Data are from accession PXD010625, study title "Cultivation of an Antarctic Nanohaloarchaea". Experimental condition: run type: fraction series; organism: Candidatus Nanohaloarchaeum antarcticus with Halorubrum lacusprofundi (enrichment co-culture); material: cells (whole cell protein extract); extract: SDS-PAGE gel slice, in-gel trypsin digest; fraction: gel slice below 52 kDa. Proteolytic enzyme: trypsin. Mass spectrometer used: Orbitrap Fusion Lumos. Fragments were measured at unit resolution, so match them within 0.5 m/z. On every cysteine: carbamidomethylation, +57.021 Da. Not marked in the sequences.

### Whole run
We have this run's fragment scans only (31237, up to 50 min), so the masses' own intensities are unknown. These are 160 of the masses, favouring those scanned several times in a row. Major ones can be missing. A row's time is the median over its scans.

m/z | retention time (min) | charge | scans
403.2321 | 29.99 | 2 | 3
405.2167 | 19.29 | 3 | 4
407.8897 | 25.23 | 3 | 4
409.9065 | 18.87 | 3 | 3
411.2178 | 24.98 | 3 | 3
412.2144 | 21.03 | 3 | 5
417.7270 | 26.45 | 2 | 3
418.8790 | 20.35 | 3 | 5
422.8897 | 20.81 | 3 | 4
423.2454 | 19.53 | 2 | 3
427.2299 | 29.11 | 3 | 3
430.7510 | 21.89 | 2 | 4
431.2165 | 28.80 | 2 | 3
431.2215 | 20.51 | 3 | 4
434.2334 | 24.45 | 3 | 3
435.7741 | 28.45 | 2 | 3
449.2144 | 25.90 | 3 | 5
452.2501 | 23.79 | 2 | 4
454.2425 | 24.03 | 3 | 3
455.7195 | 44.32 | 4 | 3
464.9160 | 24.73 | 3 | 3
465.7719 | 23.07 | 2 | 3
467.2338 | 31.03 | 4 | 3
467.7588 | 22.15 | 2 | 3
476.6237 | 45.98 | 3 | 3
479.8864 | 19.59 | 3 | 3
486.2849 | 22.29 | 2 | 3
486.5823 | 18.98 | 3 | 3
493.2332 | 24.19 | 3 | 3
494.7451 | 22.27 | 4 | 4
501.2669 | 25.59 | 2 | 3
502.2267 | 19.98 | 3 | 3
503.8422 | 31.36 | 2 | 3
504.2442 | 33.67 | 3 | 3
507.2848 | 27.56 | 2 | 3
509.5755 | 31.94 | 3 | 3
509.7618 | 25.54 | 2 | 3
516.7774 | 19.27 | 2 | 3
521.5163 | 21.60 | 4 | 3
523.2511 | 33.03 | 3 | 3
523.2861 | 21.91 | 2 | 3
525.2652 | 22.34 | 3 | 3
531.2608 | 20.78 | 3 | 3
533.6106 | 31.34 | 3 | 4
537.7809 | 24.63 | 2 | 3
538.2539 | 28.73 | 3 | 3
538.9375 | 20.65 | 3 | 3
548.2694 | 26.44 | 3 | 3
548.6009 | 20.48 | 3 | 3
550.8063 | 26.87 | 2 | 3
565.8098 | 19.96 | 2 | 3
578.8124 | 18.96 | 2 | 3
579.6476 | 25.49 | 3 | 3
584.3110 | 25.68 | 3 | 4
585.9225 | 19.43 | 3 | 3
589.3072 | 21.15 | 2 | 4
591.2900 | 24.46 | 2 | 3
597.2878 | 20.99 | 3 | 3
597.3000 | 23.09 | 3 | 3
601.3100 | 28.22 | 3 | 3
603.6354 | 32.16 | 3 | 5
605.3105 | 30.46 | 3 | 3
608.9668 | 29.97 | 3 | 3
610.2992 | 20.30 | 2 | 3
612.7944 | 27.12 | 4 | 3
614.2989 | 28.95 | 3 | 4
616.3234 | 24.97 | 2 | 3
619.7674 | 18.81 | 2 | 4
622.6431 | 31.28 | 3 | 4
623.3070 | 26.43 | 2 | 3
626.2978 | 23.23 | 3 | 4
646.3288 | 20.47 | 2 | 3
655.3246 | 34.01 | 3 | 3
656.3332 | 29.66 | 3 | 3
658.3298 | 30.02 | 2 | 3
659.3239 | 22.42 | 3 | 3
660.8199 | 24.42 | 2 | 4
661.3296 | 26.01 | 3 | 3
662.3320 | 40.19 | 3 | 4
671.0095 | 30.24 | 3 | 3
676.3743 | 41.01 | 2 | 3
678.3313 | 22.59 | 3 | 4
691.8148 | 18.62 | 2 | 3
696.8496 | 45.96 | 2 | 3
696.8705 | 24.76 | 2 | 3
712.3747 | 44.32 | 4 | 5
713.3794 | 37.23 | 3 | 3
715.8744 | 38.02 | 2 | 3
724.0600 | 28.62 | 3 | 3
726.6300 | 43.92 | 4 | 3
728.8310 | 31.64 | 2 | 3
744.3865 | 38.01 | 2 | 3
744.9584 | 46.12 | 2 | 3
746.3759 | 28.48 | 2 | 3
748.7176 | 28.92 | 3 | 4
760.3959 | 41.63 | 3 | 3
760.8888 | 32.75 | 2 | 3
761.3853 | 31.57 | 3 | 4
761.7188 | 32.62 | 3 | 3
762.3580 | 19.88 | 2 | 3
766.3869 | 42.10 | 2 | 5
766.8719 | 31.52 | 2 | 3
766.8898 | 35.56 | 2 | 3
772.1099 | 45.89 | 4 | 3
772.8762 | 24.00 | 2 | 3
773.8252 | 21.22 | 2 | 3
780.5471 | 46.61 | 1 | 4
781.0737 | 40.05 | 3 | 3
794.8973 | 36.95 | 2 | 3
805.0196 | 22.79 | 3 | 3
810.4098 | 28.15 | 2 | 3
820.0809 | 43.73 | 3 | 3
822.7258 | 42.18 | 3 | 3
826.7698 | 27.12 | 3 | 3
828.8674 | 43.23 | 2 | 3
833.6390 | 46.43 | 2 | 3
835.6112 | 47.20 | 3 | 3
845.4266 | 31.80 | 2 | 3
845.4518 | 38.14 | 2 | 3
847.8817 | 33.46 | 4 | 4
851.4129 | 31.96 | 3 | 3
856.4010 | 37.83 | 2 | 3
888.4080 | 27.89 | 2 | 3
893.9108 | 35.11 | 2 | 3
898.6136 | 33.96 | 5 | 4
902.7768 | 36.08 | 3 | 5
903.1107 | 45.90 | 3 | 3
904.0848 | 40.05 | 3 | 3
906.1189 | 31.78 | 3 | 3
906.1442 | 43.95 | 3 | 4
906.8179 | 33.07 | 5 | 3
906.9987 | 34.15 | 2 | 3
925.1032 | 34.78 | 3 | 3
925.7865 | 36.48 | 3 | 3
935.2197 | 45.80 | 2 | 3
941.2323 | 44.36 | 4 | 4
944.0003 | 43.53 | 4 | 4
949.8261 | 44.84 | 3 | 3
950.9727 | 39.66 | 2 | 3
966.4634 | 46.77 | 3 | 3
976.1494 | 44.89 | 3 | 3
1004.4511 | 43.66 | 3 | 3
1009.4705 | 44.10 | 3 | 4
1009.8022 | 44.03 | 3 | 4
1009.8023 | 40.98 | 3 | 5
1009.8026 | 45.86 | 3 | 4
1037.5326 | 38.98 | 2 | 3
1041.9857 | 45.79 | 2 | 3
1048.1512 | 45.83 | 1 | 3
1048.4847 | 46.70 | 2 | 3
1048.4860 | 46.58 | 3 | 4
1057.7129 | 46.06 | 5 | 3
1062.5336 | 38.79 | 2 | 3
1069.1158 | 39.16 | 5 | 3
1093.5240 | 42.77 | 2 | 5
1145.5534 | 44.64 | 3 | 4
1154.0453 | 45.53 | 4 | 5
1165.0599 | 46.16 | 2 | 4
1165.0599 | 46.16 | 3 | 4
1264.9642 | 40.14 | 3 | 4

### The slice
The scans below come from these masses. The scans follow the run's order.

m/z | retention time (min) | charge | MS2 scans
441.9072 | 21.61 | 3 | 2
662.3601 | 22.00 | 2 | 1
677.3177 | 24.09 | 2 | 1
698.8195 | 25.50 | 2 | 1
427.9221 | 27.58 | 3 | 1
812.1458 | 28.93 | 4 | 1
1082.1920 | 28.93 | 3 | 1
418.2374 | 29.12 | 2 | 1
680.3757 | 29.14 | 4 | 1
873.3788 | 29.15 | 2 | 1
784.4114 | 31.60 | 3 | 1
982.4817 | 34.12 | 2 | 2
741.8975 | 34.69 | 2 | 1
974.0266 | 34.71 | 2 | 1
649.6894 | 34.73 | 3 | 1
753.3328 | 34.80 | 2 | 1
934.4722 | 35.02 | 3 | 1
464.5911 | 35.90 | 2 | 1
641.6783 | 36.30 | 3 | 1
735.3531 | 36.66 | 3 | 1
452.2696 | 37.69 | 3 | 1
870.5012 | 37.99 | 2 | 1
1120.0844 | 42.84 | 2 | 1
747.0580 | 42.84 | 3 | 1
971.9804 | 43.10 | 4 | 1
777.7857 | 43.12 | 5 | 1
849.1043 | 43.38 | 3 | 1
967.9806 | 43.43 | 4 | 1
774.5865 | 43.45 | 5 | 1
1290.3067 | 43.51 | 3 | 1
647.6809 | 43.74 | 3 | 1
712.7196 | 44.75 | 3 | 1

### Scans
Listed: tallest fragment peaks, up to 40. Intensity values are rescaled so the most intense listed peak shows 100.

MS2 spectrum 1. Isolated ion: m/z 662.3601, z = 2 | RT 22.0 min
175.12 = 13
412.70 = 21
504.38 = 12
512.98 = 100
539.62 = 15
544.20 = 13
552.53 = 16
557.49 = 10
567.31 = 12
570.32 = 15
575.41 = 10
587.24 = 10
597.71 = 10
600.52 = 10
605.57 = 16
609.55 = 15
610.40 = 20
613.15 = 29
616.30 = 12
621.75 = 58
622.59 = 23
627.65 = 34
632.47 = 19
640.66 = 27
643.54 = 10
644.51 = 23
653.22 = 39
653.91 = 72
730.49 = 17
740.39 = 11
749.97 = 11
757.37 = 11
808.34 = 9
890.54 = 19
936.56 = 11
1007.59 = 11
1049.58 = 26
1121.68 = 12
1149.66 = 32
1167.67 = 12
Putative peptide: IADAETRLHAAR, 0.99
Interpreted peaks: y_1 at 175.12; y_7++ at 412.70; y_9++ at 512.98; y_5 at 567.31; y_10++ at 570.32; b_11++ at 575.41; precursor-H2O++ at 653.22; b_7-NH3 at 740.39; b_7 at 757.37; y_8-NH3 at 936.56; b_9 at 1007.59; y_10-H2O or a_11 at 1121.68; b_11 at 1149.66

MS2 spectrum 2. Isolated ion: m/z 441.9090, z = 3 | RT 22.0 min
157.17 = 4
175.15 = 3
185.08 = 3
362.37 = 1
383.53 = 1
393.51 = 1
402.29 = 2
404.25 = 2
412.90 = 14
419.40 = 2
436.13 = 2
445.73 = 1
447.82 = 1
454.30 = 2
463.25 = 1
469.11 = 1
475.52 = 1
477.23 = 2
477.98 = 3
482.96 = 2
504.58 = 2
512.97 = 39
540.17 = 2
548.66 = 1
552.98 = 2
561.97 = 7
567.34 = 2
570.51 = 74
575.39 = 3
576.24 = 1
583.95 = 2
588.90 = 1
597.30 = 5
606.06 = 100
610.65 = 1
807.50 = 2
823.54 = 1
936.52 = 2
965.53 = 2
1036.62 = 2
The same neutral mass as scan 1, in a different charge state and at about the same time. Recurring here: that scan's b_11++, y_1, y_7++, y_9++ and y_10++.
Putative peptide: IADAETRLHAAR, 0.99
Interpreted peaks: y_1 at 175.15; b_2 at 185.08; y_7++ at 412.90; y_4 at 454.30; y_8++ at 477.23; y_9++ at 512.97; y_10++ at 570.51; b_11++ at 575.39; y_11++ at 606.06

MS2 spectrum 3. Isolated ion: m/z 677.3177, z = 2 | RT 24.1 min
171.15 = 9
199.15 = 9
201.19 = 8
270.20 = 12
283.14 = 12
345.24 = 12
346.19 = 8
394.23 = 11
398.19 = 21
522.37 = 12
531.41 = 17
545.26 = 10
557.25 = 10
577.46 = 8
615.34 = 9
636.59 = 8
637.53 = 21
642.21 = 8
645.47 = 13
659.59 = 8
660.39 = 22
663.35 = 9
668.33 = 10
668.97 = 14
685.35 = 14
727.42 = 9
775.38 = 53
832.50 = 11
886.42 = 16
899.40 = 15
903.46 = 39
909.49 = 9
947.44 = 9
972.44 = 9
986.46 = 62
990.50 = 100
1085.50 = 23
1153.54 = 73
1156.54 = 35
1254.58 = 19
Putative peptide: VTYSQDEADVAR, 0.99
Interpreted peaks: b_2 at 201.19; y_3 at 345.24; y_5 at 531.41; y_10++ at 577.46; y_6 at 660.39; precursor-H2O++ at 668.33; y_7 at 775.38; y_8-NH3 at 886.42; y_8 at 903.46; y_9-H2O at 972.44; y_9 at 990.50; y_10 at 1153.54; y_11 at 1254.58

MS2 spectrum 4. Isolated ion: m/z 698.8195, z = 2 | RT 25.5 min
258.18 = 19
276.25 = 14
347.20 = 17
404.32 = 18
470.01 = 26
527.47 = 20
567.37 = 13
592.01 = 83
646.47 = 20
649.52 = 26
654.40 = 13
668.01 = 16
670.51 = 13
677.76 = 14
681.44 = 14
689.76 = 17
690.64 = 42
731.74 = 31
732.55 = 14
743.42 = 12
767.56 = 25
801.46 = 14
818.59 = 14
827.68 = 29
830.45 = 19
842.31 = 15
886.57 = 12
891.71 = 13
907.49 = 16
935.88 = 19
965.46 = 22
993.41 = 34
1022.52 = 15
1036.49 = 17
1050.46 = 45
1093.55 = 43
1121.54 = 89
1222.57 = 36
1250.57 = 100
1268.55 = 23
Putative peptide: VDEDRQSYGAEK, 0.99
Interpreted peaks: y_2-H2O at 258.18; y_2 at 276.25; y_3 at 347.20; y_4 at 404.32; y_8++ at 470.01; y_9++ at 527.47; y_5 at 567.37; y_10++ at 592.01; y_11++ at 649.52; y_6 at 654.40; precursor-H2O++ at 689.76; b_6 at 743.42; b_7 at 830.45; a_8 at 965.46; b_8 at 993.41; a_9 at 1022.52; y_9-NH3 at 1036.49; b_9 at 1050.46; a_10 at 1093.55; b_10 at 1121.54; b_11 at 1250.57

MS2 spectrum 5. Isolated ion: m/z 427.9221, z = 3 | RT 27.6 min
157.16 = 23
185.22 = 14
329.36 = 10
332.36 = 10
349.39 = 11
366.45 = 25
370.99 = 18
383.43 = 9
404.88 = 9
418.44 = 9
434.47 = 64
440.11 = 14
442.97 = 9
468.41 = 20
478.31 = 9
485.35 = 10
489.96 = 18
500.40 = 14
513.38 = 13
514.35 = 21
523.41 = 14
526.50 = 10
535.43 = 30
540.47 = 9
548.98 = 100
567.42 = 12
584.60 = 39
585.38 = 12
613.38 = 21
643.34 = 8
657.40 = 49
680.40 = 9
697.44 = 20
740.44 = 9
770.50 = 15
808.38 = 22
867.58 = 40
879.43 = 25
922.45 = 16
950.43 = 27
Putative peptide: LTAEPLGSPLKR, 0.85
Interpreted peaks: y_1-H2O at 157.16; y_6++ at 329.36; y_8++ at 434.47; y_4 at 513.38; y_11++ at 584.60; y_6 at 657.40; y_7 at 770.50; y_8 at 867.58

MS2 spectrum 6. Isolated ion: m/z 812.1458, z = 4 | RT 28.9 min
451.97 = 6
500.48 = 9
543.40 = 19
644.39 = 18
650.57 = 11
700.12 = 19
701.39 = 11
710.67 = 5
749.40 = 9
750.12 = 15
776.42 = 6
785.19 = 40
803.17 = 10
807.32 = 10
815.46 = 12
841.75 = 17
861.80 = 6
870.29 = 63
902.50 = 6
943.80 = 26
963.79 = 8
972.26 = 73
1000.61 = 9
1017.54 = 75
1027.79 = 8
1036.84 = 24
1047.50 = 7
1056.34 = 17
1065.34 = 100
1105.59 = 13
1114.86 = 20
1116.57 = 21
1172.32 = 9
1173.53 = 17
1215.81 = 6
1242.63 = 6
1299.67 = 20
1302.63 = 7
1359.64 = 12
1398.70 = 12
Putative peptide: RAESVTGNSDVGEGFGLAVVGHGTERNENSAK isolated at M+1, 0.99
Interpreted peaks: b_9++ at 451.97; b_5 at 543.40; b_6 at 644.39; y_12++ at 650.57; y_13++ at 700.12; b_7 at 701.39; y_21+++ at 710.67; y_14++ at 749.40; y_15++ at 785.19; b_8 at 815.46; y_16++ at 841.75; y_17++ at 870.29; b_9 at 902.50; y_18++ at 943.80; y_19++ at 972.26; b_10 at 1017.54; y_20++ at 1036.84; y_21++ at 1065.34; y_10 at 1105.59; y_22++ at 1114.86; b_11 at 1116.57; y_23++ at 1172.32; b_12 at 1173.53; y_24++ at 1215.81; y_11 at 1242.63; y_12 at 1299.67; b_13 at 1302.63; b_14 at 1359.64; y_13 at 1398.70

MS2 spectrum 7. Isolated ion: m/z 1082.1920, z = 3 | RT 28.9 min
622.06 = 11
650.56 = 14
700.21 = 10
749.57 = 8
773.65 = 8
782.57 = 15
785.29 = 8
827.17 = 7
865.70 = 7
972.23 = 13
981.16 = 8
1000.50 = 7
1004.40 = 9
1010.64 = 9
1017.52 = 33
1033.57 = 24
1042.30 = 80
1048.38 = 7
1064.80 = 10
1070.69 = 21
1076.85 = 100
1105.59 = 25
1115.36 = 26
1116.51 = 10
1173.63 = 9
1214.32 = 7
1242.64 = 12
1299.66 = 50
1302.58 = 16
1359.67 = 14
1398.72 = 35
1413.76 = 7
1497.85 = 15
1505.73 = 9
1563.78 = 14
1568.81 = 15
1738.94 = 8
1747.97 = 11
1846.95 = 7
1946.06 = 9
Putative peptide: RAESVTGNSDVGEGFGLAVVGHGTERNENSAK, 0.99
Interpreted peaks: y_11++ at 622.06; y_12++ at 650.56; y_13++ at 700.21; y_14++ at 749.57; b_16-H2O++ at 773.65; b_16++ at 782.57; y_15++ at 785.29; b_18-H2O++ at 865.70; y_19++ at 972.23; b_29+++ at 981.16; b_10-NH3 at 1000.50; b_10 at 1017.52; b_31+++ at 1033.57; y_9 at 1048.38; b_22++ at 1070.69; y_10 at 1105.59; b_12 at 1173.63; b_25++ at 1214.32; y_11 at 1242.64; y_12 at 1299.66; b_13 at 1302.58; b_14 at 1359.67; y_13 at 1398.72; b_28++ at 1413.76; y_14 at 1497.85; b_16 at 1563.78; y_15 at 1568.81; y_17 at 1738.94; b_18 at 1747.97; b_19 at 1846.95; b_20 at 1946.06

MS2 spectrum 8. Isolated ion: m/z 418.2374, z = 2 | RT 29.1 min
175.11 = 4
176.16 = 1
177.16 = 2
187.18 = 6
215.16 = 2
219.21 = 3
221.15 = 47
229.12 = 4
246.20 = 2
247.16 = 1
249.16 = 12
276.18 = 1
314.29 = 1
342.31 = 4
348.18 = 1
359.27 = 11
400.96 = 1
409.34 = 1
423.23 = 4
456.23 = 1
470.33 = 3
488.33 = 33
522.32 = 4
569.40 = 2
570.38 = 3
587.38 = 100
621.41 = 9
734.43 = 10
Putative peptide: TFVELAR, 0.99
Interpreted peaks: y_1 at 175.11; a_2 at 221.15; y_2-NH3 at 229.12; y_2 at 246.20; b_2 at 249.16; y_3-NH3 at 342.31; b_3 at 348.18; y_3 at 359.27; y_4-H2O at 470.33; y_4 at 488.33; y_5-H2O at 569.40; y_5-NH3 at 570.38; y_5 at 587.38; y_6 at 734.43

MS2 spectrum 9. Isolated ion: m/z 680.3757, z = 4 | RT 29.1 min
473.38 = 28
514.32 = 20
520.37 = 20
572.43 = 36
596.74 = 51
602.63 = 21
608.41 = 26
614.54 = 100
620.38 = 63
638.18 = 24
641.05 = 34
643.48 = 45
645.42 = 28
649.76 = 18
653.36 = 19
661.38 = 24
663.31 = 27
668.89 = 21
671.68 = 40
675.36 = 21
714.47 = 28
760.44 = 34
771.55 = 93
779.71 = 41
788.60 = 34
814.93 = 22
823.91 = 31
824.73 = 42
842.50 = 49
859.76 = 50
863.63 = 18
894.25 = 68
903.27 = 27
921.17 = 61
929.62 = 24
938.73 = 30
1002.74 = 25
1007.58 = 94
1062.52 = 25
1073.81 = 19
Putative peptide: unassigned

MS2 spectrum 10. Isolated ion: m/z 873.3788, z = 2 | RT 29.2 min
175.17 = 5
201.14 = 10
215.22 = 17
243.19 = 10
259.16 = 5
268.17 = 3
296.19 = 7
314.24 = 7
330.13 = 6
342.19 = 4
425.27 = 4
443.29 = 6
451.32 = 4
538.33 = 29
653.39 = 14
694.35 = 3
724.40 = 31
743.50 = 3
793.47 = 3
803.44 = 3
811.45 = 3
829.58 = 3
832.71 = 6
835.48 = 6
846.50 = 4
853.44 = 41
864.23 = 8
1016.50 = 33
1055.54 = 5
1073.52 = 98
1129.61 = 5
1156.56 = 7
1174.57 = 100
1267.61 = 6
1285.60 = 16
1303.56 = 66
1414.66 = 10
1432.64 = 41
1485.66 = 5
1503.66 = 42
Putative peptide: ELAEETGYEADSFER, 0.99
Interpreted peaks: y_1 at 175.17; a_2 at 215.22; b_2 at 243.19; b_3-H2O at 296.19; b_3 at 314.24; b_4-H2O at 425.27; b_4 at 443.29; y_3 at 451.32; y_4 at 538.33; y_5 at 653.39; y_6 at 724.40; y_13-H2O++ at 743.50; y_7-H2O at 835.48; y_7 at 853.44; y_8 at 1016.50; y_9-H2O at 1055.54; y_9 at 1073.52; y_10-H2O at 1156.56; y_10 at 1174.57; a_12 at 1267.61; y_11-H2O at 1285.60; y_11 at 1303.56; y_12-H2O or a_13 at 1414.66; y_12 at 1432.64; y_13-H2O at 1485.66; y_13 at 1503.66

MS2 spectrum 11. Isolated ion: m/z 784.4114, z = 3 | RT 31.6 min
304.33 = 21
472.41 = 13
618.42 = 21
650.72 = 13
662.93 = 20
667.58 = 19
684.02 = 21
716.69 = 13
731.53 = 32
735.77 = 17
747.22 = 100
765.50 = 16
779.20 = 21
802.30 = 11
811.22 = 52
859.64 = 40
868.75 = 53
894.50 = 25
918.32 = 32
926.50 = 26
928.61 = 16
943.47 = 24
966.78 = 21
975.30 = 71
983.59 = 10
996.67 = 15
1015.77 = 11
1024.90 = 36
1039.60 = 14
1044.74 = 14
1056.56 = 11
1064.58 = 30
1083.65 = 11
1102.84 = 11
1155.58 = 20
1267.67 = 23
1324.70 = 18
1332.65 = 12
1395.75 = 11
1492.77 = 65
Putative peptide: FGVVNVDKPAGPSSHQLSAWVR, 0.99
Interpreted peaks: b_3 at 304.33; y_5 at 618.42; y_18+++ at 650.72; y_12++ at 662.93; y_20+++ at 716.69; y_6 at 731.53; y_21+++ at 735.77; y_14++ or b_15++ at 747.22; y_15++ or b_16++ at 811.22; y_7 or b_8 at 859.64; y_16++ at 868.75; y_17++ at 918.32; a_9 at 928.61; y_18++ at 975.30; y_8 at 996.67; y_19-H2O++ at 1015.77; y_19++ at 1024.90; b_20++ at 1039.60; y_9 at 1083.65; y_21++ at 1102.84; y_11 at 1267.67; y_12 at 1324.70; y_13 at 1395.75; y_14 or b_15 at 1492.77

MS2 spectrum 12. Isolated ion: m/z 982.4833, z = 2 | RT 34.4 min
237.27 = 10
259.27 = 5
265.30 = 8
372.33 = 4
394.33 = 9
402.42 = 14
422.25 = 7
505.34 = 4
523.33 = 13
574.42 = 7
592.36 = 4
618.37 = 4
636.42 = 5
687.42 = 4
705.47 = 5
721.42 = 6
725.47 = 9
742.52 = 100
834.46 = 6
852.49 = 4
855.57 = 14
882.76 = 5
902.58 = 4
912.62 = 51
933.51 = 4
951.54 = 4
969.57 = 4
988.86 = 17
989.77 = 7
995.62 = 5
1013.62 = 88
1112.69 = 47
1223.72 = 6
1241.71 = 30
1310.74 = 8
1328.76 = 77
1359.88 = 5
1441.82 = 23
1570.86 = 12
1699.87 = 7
Putative peptide: TYEELSEVTGLPAGDLNR, 0.99
Interpreted peaks: a_2 at 237.27; b_2 at 265.30; b_3 at 394.33; y_3 at 402.42; b_4-H2O at 505.34; b_4 at 523.33; y_5 at 574.42; b_5-H2O at 618.37; b_5 at 636.42; b_6-H2O at 705.47; y_14++ at 721.42; y_7-NH3 at 725.47; y_7 at 742.52; b_7-H2O at 834.46; b_7 at 852.49; y_8 at 855.57; y_9 at 912.62; b_8-H2O at 933.51; b_8 at 951.54; y_10-H2O at 995.62; y_10 at 1013.62; y_11 at 1112.69; y_12-H2O at 1223.72; y_12 at 1241.71; y_13-H2O at 1310.74; y_13 at 1328.76; y_14 at 1441.82; y_15 at 1570.86; y_16 at 1699.87

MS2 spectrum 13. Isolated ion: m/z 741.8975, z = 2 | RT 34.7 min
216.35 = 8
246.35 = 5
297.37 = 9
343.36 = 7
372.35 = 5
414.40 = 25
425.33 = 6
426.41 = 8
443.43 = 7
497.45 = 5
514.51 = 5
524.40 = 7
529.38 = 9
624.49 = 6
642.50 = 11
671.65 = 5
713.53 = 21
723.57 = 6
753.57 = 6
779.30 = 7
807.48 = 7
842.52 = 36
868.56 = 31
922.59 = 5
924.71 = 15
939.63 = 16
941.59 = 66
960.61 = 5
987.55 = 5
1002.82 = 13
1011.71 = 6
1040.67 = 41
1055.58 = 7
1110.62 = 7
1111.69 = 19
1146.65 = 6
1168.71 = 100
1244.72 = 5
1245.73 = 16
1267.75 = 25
Putative peptide: NTVGAVVEALDAPAR, 0.99
Interpreted peaks: b_2 at 216.35; y_2 at 246.35; b_3-H2O at 297.37; y_3 at 343.36; b_4 at 372.35; y_4 at 414.40; b_5-H2O at 425.33; b_5-NH3 at 426.41; b_5 at 443.43; a_6 at 514.51; b_6-H2O at 524.40; y_5 at 529.38; y_6 at 642.50; y_7 at 713.53; b_8-NH3 at 753.57; y_8 at 842.52; y_9 at 941.59; y_10 at 1040.67; y_11 at 1111.69; y_12 at 1168.71; y_13 at 1267.75

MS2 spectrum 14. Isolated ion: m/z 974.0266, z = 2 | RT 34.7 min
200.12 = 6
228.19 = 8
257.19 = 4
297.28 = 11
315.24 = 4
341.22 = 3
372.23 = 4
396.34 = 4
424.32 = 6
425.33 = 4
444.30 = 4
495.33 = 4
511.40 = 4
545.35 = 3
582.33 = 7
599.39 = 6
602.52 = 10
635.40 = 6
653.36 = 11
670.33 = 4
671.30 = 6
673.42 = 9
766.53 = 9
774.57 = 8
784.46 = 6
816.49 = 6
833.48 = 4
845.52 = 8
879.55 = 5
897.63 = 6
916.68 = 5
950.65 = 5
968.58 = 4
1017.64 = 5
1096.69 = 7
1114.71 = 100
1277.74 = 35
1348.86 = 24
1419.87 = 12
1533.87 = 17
Putative peptide: NLSVNAAYPTAATAGTLLAK, 0.99
Interpreted peaks: b_2 at 228.19; b_3-H2O at 297.28; b_3 at 315.24; b_4-H2O at 396.34; y_4 at 444.30; b_5-NH3 at 511.40; y_5 at 545.35; b_6-NH3 at 582.33; b_6 at 599.39; y_6 at 602.52; b_7-NH3 at 653.36; b_7 at 670.33; y_7 at 673.42; y_8 at 774.57; b_8-NH3 at 816.49; b_8 at 833.48; y_9 at 845.52; y_10 at 916.68; y_11 at 1017.64; y_12-H2O at 1096.69; y_12 at 1114.71; y_13 at 1277.74; y_14 at 1348.86; y_15 at 1419.87; y_16 at 1533.87

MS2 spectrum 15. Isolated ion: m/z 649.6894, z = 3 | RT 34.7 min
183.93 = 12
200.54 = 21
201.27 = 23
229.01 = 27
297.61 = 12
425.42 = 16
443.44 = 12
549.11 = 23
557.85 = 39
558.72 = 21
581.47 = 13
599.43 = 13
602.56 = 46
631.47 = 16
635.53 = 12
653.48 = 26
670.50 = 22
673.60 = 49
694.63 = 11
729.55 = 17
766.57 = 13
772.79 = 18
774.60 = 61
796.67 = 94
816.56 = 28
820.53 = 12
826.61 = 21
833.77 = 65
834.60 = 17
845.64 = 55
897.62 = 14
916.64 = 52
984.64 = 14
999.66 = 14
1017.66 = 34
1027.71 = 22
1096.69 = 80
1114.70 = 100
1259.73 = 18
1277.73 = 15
Same neutral mass as scan 14, in a different charge state and at about the same time. The peaks in common include that scan's b_8, y_6, y_8, y_9, y_10, y_11, y_12 and y_13.
Putative peptide: NLSVNAAYPTAATAGTLLAK, 0.99
Interpreted peaks: y_2-NH3 at 201.27; y_12-H2O++ at 549.11; y_12++ at 557.85; b_6-H2O at 581.47; b_6 at 599.43; y_6 at 602.56; b_7-NH3 at 653.48; b_7 at 670.50; y_7 or b_14++ at 673.60; y_8 at 774.60; b_8-NH3 at 816.56; b_8 at 833.77; b_8 M+1 at 834.60; y_9 at 845.64; y_10 at 916.64; y_11-H2O at 999.66; y_11 at 1017.66; y_12 at 1114.70; y_13 at 1277.73

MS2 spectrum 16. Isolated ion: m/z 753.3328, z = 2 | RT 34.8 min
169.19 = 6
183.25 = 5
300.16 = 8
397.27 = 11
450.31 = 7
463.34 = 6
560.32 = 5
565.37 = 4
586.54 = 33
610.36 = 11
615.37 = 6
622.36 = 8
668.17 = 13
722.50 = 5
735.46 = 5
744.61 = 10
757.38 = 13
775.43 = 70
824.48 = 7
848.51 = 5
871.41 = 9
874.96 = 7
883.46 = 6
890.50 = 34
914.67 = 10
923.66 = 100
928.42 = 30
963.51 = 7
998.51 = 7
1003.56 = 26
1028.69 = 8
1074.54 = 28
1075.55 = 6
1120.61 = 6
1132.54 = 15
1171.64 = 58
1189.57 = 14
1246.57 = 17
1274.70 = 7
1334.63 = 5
Putative peptide: TGTGGGFGNFFCAGR, 0.99
Interpreted peaks: b_4-NH3 at 300.16; y_4 at 463.34; b_7-H2O at 560.32; y_5 at 610.36; precursor-H2O++ at 744.61; y_6 at 757.38; y_7 at 871.41; y_8 at 928.42; y_10 at 1132.54; y_11 at 1189.57; y_12 at 1246.57; b_13 at 1274.70

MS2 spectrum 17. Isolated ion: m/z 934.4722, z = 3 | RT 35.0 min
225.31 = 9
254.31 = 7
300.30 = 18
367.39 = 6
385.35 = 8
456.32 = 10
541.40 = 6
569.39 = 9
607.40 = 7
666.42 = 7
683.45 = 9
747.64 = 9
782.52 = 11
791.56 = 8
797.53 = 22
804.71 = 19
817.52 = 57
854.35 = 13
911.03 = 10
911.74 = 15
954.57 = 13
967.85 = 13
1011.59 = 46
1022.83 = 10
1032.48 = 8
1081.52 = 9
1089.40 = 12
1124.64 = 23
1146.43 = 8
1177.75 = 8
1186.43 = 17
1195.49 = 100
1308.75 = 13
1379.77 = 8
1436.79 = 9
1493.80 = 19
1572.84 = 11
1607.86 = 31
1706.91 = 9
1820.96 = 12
Putative peptide: ELGIPDDQLNVNGGAIAIGHPLGCSGAR, 0.99
Interpreted peaks: b_3 at 300.30; a_4 at 385.35; b_13++ at 683.45; y_16++ or b_15++ at 747.64; y_24+++ at 797.53; y_17++ at 804.71; y_8 at 817.52; y_18++ at 854.35; y_19++ at 911.03; y_9 at 954.57; y_20++ at 967.85; y_10 at 1011.59; y_21-H2O++ at 1022.83; b_21-H2O++ at 1032.48; y_22++ or b_22-H2O++ at 1089.40; y_11 at 1124.64; y_23++ at 1146.43; y_12-H2O or b_11-NH3 at 1177.75; y_24++ or y_12 at 1195.49; y_13 or b_12 at 1308.75; y_14 at 1379.77; y_15 at 1436.79; y_16 or b_15 at 1493.80; y_17 at 1607.86; y_18 at 1706.91; y_19 at 1820.96

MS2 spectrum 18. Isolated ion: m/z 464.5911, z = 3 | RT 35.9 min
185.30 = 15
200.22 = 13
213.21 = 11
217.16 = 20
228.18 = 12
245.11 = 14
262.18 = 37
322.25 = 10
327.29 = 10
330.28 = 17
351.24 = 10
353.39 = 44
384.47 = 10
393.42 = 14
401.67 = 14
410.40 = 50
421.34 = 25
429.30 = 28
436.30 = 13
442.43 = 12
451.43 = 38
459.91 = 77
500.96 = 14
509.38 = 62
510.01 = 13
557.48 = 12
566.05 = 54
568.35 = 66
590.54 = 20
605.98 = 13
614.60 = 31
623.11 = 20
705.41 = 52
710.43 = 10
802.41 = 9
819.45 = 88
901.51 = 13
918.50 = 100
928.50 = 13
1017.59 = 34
Putative peptide: FNLVVNHFVFR, 0.99
Interpreted peaks: b_2-NH3 at 245.11; b_2 at 262.18; y_2 at 322.25; y_5++ at 353.39; y_6++ at 410.40; y_3 at 421.34; y_7++ at 459.91; y_8++ at 509.38; y_9++ at 566.05; y_4 at 568.35; y_10++ at 623.11; y_5 at 705.41; y_6-NH3 at 802.41; y_6 at 819.45; y_7-NH3 at 901.51; y_7 at 918.50; y_8 at 1017.59

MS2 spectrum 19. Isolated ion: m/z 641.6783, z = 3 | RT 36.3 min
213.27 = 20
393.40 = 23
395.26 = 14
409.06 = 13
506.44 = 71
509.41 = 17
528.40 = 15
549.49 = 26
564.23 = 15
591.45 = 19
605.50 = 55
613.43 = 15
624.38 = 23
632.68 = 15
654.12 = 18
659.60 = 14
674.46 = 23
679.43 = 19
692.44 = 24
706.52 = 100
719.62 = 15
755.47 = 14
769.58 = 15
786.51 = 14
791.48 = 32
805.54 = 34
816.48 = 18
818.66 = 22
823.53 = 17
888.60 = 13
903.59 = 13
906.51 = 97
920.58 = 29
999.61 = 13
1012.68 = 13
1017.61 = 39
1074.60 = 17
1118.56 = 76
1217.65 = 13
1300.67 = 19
Putative peptide: KLYADTVDPDVTVLFAR, 0.99
Interpreted peaks: y_3 at 393.40; y_4 at 506.44; y_9++ at 509.41; b_5 at 591.45; y_5 at 605.50; b_6-H2O at 674.46; b_6 at 692.44; y_6 at 706.52; b_7 at 791.48; y_7 at 805.54; y_8-NH3 at 903.59; b_8 at 906.51; y_8 at 920.58; y_9-H2O at 999.61; y_9 at 1017.61; b_10 at 1118.56; b_11 at 1217.65; b_12-H2O at 1300.67

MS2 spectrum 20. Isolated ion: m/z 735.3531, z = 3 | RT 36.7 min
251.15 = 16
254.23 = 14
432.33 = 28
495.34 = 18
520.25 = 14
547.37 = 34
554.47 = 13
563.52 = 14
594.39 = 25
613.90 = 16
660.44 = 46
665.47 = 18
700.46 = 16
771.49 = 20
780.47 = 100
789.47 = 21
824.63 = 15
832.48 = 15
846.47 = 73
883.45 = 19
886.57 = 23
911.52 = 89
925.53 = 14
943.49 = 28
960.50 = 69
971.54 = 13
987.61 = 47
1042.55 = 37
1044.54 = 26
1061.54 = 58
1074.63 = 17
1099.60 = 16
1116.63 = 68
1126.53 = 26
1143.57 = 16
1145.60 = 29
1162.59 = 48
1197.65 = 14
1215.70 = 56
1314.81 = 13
Putative peptide: HLMLVADMMTTNGEIDSIGR, 0.99
Interpreted peaks: b_2 at 251.15; y_4 at 432.33; b_4 at 495.34; y_5 at 547.37; b_10-H2O++ at 563.52; b_5 at 594.39; b_11-H2O++ at 613.90; y_6 at 660.44; b_6 at 665.47; y_7-H2O at 771.49; b_7 at 780.47; y_7 at 789.47; y_8 at 846.47; b_8 at 911.52; y_9-NH3 at 943.49; y_9 at 960.50; b_9 at 1042.55; y_10-NH3 at 1044.54; y_10 at 1061.54; b_10 at 1143.57; y_11-NH3 at 1145.60; y_11 at 1162.59

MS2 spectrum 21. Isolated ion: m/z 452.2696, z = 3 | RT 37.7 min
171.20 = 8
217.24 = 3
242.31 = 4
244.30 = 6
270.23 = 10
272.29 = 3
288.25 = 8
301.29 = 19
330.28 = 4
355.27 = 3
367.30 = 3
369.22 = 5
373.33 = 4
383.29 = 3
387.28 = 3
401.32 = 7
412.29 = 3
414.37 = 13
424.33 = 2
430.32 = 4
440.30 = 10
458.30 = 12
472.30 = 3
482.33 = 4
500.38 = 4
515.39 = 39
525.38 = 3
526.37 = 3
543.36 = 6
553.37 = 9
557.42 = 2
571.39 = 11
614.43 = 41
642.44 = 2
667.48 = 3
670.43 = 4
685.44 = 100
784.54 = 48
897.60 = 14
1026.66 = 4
Putative peptide: GIASEIVAVTIGPK, 0.99
Interpreted peaks: b_2 at 171.20; b_3 at 242.31; y_2 at 244.30; y_3 at 301.29; y_4 at 414.37; a_5 at 430.32; b_5-H2O at 440.30; b_5 at 458.30; y_5 at 515.39; a_6 at 543.36; b_6-H2O at 553.37; y_11++ at 557.42; b_6 at 571.39; y_6 at 614.43; y_7-H2O at 667.48; b_7 at 670.43; y_7 at 685.44; y_8 at 784.54; y_9 at 897.60; y_10 at 1026.66

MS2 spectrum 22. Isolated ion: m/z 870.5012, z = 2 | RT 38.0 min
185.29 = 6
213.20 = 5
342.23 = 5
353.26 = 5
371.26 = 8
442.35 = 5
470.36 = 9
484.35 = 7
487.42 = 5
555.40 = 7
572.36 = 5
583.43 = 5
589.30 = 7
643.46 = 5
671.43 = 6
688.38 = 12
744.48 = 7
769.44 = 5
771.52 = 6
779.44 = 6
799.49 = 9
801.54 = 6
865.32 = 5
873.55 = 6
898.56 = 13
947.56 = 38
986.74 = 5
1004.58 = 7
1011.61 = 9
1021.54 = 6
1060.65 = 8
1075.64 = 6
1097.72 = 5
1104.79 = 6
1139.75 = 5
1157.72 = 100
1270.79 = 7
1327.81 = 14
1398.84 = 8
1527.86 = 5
Putative peptide: LVEAGLPLPAYEQVLK, 0.99
Interpreted peaks: a_2 at 185.29; b_2 at 213.20; a_5 at 442.35; b_5 or y_4-NH3 at 470.36; y_4 at 487.42; a_6 at 555.40; b_6 at 583.43; y_6 at 779.44; b_9-NH3 at 873.55; y_8 at 947.56; y_9 at 1060.65; y_10-H2O at 1139.75; y_10 at 1157.72; y_11 at 1270.79; y_12 at 1327.81; y_13 at 1398.84; y_14 at 1527.86

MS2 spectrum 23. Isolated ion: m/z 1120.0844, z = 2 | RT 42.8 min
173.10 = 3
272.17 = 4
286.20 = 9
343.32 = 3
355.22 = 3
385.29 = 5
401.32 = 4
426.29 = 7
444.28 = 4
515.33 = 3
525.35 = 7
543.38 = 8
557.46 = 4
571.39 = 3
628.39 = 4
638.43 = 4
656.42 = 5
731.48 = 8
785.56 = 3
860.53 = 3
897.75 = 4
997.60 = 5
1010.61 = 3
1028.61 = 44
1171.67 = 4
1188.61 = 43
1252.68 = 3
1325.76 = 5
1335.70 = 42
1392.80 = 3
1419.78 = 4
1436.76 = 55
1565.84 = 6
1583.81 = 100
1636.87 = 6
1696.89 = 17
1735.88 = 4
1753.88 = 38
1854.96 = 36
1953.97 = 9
Putative peptide: TAIVTGIFTFCPAECGILLR, 0.99
Interpreted peaks: b_2 at 173.10; b_3 at 286.20; b_4 at 385.29; y_3 at 401.32; a_6 at 515.33; b_6-H2O at 525.35; b_6 at 543.38; y_5 at 571.39; a_7 at 628.39; b_7-H2O at 638.43; b_7 at 656.42; y_6 at 731.48; b_8-H2O at 785.56; y_7 at 860.53; y_9-H2O at 1010.61; y_9 at 1028.61; y_10-NH3 at 1171.67; y_10 at 1188.61; y_11 at 1335.70; y_12-NH3 at 1419.78; y_12 at 1436.76; y_13-H2O at 1565.84; y_13 at 1583.81; y_14 at 1696.89; y_15-H2O at 1735.88; y_15 at 1753.88; y_16 at 1854.96; y_17 at 1953.97

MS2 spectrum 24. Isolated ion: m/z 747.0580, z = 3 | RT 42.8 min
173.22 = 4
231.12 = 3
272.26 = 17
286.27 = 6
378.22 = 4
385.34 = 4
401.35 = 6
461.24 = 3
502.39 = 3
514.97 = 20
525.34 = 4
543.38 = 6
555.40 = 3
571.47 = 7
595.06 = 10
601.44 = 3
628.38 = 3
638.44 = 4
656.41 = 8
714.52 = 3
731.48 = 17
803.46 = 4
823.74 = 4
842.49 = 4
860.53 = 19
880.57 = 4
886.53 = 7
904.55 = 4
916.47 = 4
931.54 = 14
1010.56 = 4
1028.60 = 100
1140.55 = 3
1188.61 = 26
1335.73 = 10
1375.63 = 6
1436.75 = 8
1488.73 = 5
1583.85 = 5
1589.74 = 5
Same neutral mass as scan 23, at another charge and at about the same time. Shared peaks include that scan's y_5, y_6, y_7, y_9, y_10, y_11, y_12 and y_13.
Putative peptide: TAIVTGIFTFCPAECGILLR, 0.99
Interpreted peaks: b_2 at 173.22; b_6++ at 272.26; b_3 at 286.27; b_4 at 385.34; y_3 at 401.35; y_9++ at 514.97; b_6-H2O at 525.34; b_6 at 543.38; y_5 at 571.47; y_10++ at 595.06; b_7-H2O at 638.44; b_7 at 656.41; y_6-NH3 at 714.52; y_6 at 731.48; b_8 at 803.46; y_7-H2O at 842.49; y_7 at 860.53; b_9-H2O at 886.53; b_9 at 904.55; y_8 at 931.54; y_9-H2O at 1010.56; y_9 at 1028.60; y_10 at 1188.61; y_11 at 1335.73; y_12 at 1436.75; y_13 at 1583.85

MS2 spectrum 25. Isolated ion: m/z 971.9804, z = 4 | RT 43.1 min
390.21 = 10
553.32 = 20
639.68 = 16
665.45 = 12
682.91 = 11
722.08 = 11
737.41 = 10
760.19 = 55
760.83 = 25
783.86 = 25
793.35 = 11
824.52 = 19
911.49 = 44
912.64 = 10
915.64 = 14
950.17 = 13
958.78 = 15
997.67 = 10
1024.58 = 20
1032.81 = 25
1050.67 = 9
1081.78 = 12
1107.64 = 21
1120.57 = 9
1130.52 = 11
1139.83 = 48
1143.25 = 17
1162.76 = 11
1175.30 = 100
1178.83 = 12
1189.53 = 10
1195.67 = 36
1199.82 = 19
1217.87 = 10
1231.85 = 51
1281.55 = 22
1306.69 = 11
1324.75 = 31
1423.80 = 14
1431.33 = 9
Putative peptide: VM[+15.9949]IDKVHAAAEDRTFESFVDAIVEGNLSSAIYGDAK, 0.90
Interpreted peaks: y_4 at 390.21; y_5 at 553.32; b_19+++ at 722.08; y_7 at 737.41; b_20+++ at 760.19; b_21+++ at 783.86; y_8 at 824.52; y_9 at 911.49; y_9 M+1 at 912.64; b_16++ at 915.64; y_10 at 1024.58; b_18++ at 1032.81; y_11-H2O at 1120.57; b_20++ at 1139.83; b_21++ at 1175.30; y_12 at 1195.67; b_22++ at 1231.85; b_23++ at 1281.55; y_13-H2O at 1306.69; y_13 at 1324.75; y_14 at 1423.80; b_26++ at 1431.33

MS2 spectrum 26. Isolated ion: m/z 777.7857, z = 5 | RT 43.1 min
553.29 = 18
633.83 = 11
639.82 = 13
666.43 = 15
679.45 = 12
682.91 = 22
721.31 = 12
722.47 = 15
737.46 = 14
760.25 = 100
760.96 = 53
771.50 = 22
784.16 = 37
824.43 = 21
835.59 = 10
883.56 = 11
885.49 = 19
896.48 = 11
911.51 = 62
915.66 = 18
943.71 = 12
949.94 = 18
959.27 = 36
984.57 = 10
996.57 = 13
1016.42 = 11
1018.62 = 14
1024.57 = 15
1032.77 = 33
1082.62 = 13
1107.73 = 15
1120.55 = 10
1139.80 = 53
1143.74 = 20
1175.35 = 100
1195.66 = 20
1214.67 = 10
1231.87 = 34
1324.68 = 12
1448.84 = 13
The same neutral mass as scan 25, in a different charge state and at about the same time. The peaks in common include that scan's b_22++, y_5, y_7, y_8, y_9, y_10, y_12 and y_13.
Putative peptide: VM[+15.9949]IDKVHAAAEDRTFESFVDAIVEGNLSSAIYGDAK, 0.90
Interpreted peaks: y_5 at 553.29; y_6 at 666.43; y_7 at 737.46; b_20+++ at 760.25; b_21+++ at 784.16; y_8 at 824.43; y_9 at 911.51; b_16++ at 915.66; b_17++ at 959.27; y_29+++ at 1016.42; y_10 at 1024.57; b_18++ at 1032.77; y_11-H2O at 1120.55; b_20++ at 1139.80; b_21++ at 1175.35; y_12 at 1195.66; b_22++ at 1231.87; y_13 at 1324.68

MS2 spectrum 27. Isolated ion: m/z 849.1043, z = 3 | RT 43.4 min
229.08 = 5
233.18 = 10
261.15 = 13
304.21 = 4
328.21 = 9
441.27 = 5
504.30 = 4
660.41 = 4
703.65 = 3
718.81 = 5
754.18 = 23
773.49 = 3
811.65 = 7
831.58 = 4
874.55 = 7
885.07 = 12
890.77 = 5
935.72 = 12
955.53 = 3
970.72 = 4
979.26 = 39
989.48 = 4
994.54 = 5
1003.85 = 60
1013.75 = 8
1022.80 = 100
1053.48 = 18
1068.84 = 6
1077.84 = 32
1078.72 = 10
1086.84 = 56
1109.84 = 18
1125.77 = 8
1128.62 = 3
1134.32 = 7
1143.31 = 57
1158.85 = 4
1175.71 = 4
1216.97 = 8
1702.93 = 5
Putative peptide: LFLQSSTFDTFLRDTLGVGTGGGR, 0.99
Interpreted peaks: a_2 at 233.18; b_2 at 261.15; y_4-H2O at 328.21; y_6 at 504.30; y_8 at 660.41; y_14++ at 703.65; y_15++ at 754.18; y_9 at 773.49; y_10 at 874.55; y_17++ at 885.07; y_18++ at 935.72; y_19++ at 979.26; y_11 at 989.48; y_20-H2O++ at 1013.75; y_20++ at 1022.80; y_21++ at 1086.84; y_12-NH3 at 1128.62; y_22-H2O++ at 1134.32; y_22++ at 1143.31; y_23++ at 1216.97

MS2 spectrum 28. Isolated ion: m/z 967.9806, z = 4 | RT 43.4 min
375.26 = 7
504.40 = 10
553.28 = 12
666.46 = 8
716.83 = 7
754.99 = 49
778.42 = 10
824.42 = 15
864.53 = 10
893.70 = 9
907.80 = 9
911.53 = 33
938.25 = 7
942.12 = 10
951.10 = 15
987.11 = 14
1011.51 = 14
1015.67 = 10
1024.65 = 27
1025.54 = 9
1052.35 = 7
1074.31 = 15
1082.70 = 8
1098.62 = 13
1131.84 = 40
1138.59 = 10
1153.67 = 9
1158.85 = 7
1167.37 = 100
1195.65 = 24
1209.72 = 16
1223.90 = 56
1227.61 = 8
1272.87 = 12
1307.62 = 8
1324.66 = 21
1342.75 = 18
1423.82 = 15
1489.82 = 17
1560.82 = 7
Against scan 26, the neutral mass is about 16.00 Da lighter. Shared peaks include that scan's y_5, y_6, y_8, y_12 and y_13. Moved by the same mass, divided by the ion's charge: scan 26's b_16++ to 907.80, b_17++ to 951.10, b_20++ to 1131.84, b_20+++ to 754.99, b_21++ to 1167.37.
Putative peptide: VMIDKVHAAAEDRTFESFVDAIVEGNLSSAIYGDAK, 0.90
Interpreted peaks: y_5 at 553.28; y_6 at 666.46; b_20+++ at 754.99; b_21+++ at 778.42; y_8 at 824.42; b_16++ at 907.80; y_9 or y_18++ at 911.53; b_17++ at 951.10; b_27+++ or y_28-NH3+++ at 987.11; b_18-H2O++ at 1015.67; y_10 or b_18++ at 1024.65; b_19++ at 1074.31; b_20++ at 1131.84; y_11 at 1138.59; b_21-NH3++ at 1158.85; b_21++ at 1167.37; y_12 at 1195.65; b_22++ at 1223.90; y_13-NH3 at 1307.62; y_13 at 1324.66; y_14 at 1423.82

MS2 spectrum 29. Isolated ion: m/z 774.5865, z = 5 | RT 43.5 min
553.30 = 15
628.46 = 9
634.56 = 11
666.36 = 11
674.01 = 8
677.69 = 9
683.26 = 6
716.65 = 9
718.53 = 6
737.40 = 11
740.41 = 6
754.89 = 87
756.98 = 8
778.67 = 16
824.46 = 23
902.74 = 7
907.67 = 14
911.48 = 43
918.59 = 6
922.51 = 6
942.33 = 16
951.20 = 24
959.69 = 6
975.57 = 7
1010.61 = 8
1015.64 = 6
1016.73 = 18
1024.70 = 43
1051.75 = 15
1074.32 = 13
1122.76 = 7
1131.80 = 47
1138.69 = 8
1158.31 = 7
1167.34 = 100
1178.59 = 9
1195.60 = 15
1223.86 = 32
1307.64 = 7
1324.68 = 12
The same neutral mass as scan 28, at another charge and at about the same time. The peaks in common include that scan's b_21+++, b_22++, y_5, y_6, y_8, y_11, y_12 and y_13.
Putative peptide: VMIDKVHAAAEDRTFESFVDAIVEGNLSSAIYGDAK, 0.90
Interpreted peaks: y_5 at 553.30; y_6 at 666.36; b_19+++ at 716.65; y_7 at 737.40; b_20+++ at 754.89; b_21+++ at 778.67; y_8 at 824.46; b_16++ at 907.67; y_9 at 911.48; b_17++ at 951.20; b_18-H2O++ at 1015.64; b_18++ or y_10 at 1024.70; b_19++ at 1074.32; b_20-H2O++ at 1122.76; b_20++ at 1131.80; y_11 at 1138.69; b_21++ at 1167.34; y_12-NH3 at 1178.59; y_12 at 1195.60; b_22++ at 1223.86; y_13-NH3 at 1307.64; y_13 at 1324.68

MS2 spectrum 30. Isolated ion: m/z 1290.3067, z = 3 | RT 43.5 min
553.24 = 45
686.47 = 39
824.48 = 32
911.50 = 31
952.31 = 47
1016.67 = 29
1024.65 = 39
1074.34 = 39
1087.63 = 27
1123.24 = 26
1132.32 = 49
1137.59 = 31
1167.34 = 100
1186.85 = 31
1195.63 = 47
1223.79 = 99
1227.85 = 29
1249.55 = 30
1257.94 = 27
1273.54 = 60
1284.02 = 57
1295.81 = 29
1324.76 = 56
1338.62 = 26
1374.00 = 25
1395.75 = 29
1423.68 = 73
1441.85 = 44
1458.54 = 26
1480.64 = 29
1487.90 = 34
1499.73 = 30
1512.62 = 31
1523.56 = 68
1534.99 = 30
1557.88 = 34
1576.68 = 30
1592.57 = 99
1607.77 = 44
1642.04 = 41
Same neutral mass as scan 29, at another charge and at about the same time. The peaks in common include scan 29's b_19++, b_21++, b_22++, y_5, y_8, y_9, y_12 and y_13.
Putative peptide: VMIDKVHAAAEDRTFESFVDAIVEGNLSSAIYGDAK, 0.90
Interpreted peaks: y_5 at 553.24; b_6 at 686.47; y_8 at 824.48; y_9 at 911.50; y_10 or b_18++ at 1024.65; b_19++ at 1074.34; b_21++ at 1167.34; y_12 at 1195.63; b_22++ at 1223.79; b_23++ at 1273.54; y_13 at 1324.76; y_14 at 1423.68; b_28++ at 1523.56; y_30++ at 1592.57; y_16 at 1607.77; y_31++ at 1642.04

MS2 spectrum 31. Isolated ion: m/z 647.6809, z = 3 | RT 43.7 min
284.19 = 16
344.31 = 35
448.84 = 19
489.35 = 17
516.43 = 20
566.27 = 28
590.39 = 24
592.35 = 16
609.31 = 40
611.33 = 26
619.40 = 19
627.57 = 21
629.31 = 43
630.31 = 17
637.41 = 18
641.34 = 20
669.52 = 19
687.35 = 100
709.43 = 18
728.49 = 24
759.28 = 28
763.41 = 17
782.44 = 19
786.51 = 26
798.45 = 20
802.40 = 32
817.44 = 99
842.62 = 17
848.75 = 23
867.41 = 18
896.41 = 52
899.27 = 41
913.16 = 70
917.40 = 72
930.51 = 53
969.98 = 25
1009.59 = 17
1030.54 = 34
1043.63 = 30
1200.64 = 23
Putative peptide: STLLNVLGLLDDPTEGQR, 0.99
Interpreted peaks: b_3-H2O at 284.19; y_6++ at 344.31; y_4 at 489.35; y_5 at 590.39; b_6-NH3 at 611.33; y_6 at 687.35; b_15-H2O++ at 782.44; b_8 at 798.45; y_7 at 802.40; y_8 at 917.40; y_9 at 1030.54; y_11 at 1200.64

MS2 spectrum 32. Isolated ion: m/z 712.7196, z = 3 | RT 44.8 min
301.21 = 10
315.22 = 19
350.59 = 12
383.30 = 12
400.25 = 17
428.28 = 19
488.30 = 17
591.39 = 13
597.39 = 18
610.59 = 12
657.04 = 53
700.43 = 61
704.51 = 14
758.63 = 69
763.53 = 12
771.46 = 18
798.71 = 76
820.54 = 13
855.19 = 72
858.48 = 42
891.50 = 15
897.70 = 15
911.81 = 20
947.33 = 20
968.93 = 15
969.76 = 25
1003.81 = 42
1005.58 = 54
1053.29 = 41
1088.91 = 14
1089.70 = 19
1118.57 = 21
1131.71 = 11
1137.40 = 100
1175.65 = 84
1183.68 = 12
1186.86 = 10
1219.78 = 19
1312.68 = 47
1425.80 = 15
Putative peptide: AGADLIAVIHGLFSAPDIEAR, 0.99
Interpreted peaks: b_4 at 315.22; a_5 at 400.25; b_5 at 428.28; y_4 at 488.30; y_12++ at 657.04; y_6 at 700.43; y_13-H2O++ at 704.51; b_16-H2O++ at 758.63; y_7 at 771.46; y_15++ at 798.71; y_16++ at 855.19; y_8 at 858.48; y_17++ at 911.81; y_18++ at 968.93; y_9 at 1005.58; y_10 at 1118.57; b_12 at 1131.71; y_11 at 1175.65; y_12 at 1312.68; y_13 at 1425.80

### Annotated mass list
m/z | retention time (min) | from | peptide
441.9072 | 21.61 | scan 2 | IADAETRLHAAR
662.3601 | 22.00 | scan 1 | IADAETRLHAAR
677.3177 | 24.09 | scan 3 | VTYSQDEADVAR
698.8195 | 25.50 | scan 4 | VDEDRQSYGAEK
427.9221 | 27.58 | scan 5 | LTAEPLGSPLKR
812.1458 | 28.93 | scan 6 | RAESVTGNSDVGEGFGLAVVGHGTERNENSAK isolated at M+1
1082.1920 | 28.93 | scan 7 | RAESVTGNSDVGEGFGLAVVGHGTERNENSAK
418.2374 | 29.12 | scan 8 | TFVELAR
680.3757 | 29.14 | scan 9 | not assigned
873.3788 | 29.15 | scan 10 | ELAEETGYEADSFER
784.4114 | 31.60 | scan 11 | FGVVNVDKPAGPSSHQLSAWVR
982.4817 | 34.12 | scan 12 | TYEELSEVTGLPAGDLNR
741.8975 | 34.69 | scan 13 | NTVGAVVEALDAPAR
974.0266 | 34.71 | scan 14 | NLSVNAAYPTAATAGTLLAK
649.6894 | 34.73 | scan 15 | NLSVNAAYPTAATAGTLLAK
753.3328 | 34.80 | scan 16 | TGTGGGFGNFFCAGR
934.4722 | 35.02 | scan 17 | ELGIPDDQLNVNGGAIAIGHPLGCSGAR
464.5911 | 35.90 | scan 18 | FNLVVNHFVFR
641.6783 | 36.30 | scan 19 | KLYADTVDPDVTVLFAR
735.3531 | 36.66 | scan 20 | HLMLVADMMTTNGEIDSIGR
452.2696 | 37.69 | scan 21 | GIASEIVAVTIGPK
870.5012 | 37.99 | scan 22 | LVEAGLPLPAYEQVLK
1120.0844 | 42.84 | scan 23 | TAIVTGIFTFCPAECGILLR
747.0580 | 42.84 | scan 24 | TAIVTGIFTFCPAECGILLR
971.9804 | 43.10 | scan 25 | VM[+15.9949]IDKVHAAAEDRTFESFVDAIVEGNLSSAIYGDAK
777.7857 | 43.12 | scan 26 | VM[+15.9949]IDKVHAAAEDRTFESFVDAIVEGNLSSAIYGDAK
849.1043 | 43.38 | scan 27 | LFLQSSTFDTFLRDTLGVGTGGGR
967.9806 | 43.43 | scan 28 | VMIDKVHAAAEDRTFESFVDAIVEGNLSSAIYGDAK
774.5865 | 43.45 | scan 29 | VMIDKVHAAAEDRTFESFVDAIVEGNLSSAIYGDAK
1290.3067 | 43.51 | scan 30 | VMIDKVHAAAEDRTFESFVDAIVEGNLSSAIYGDAK
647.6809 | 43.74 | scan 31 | STLLNVLGLLDDPTEGQR
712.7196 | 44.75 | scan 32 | AGADLIAVIHGLFSAPDIEAR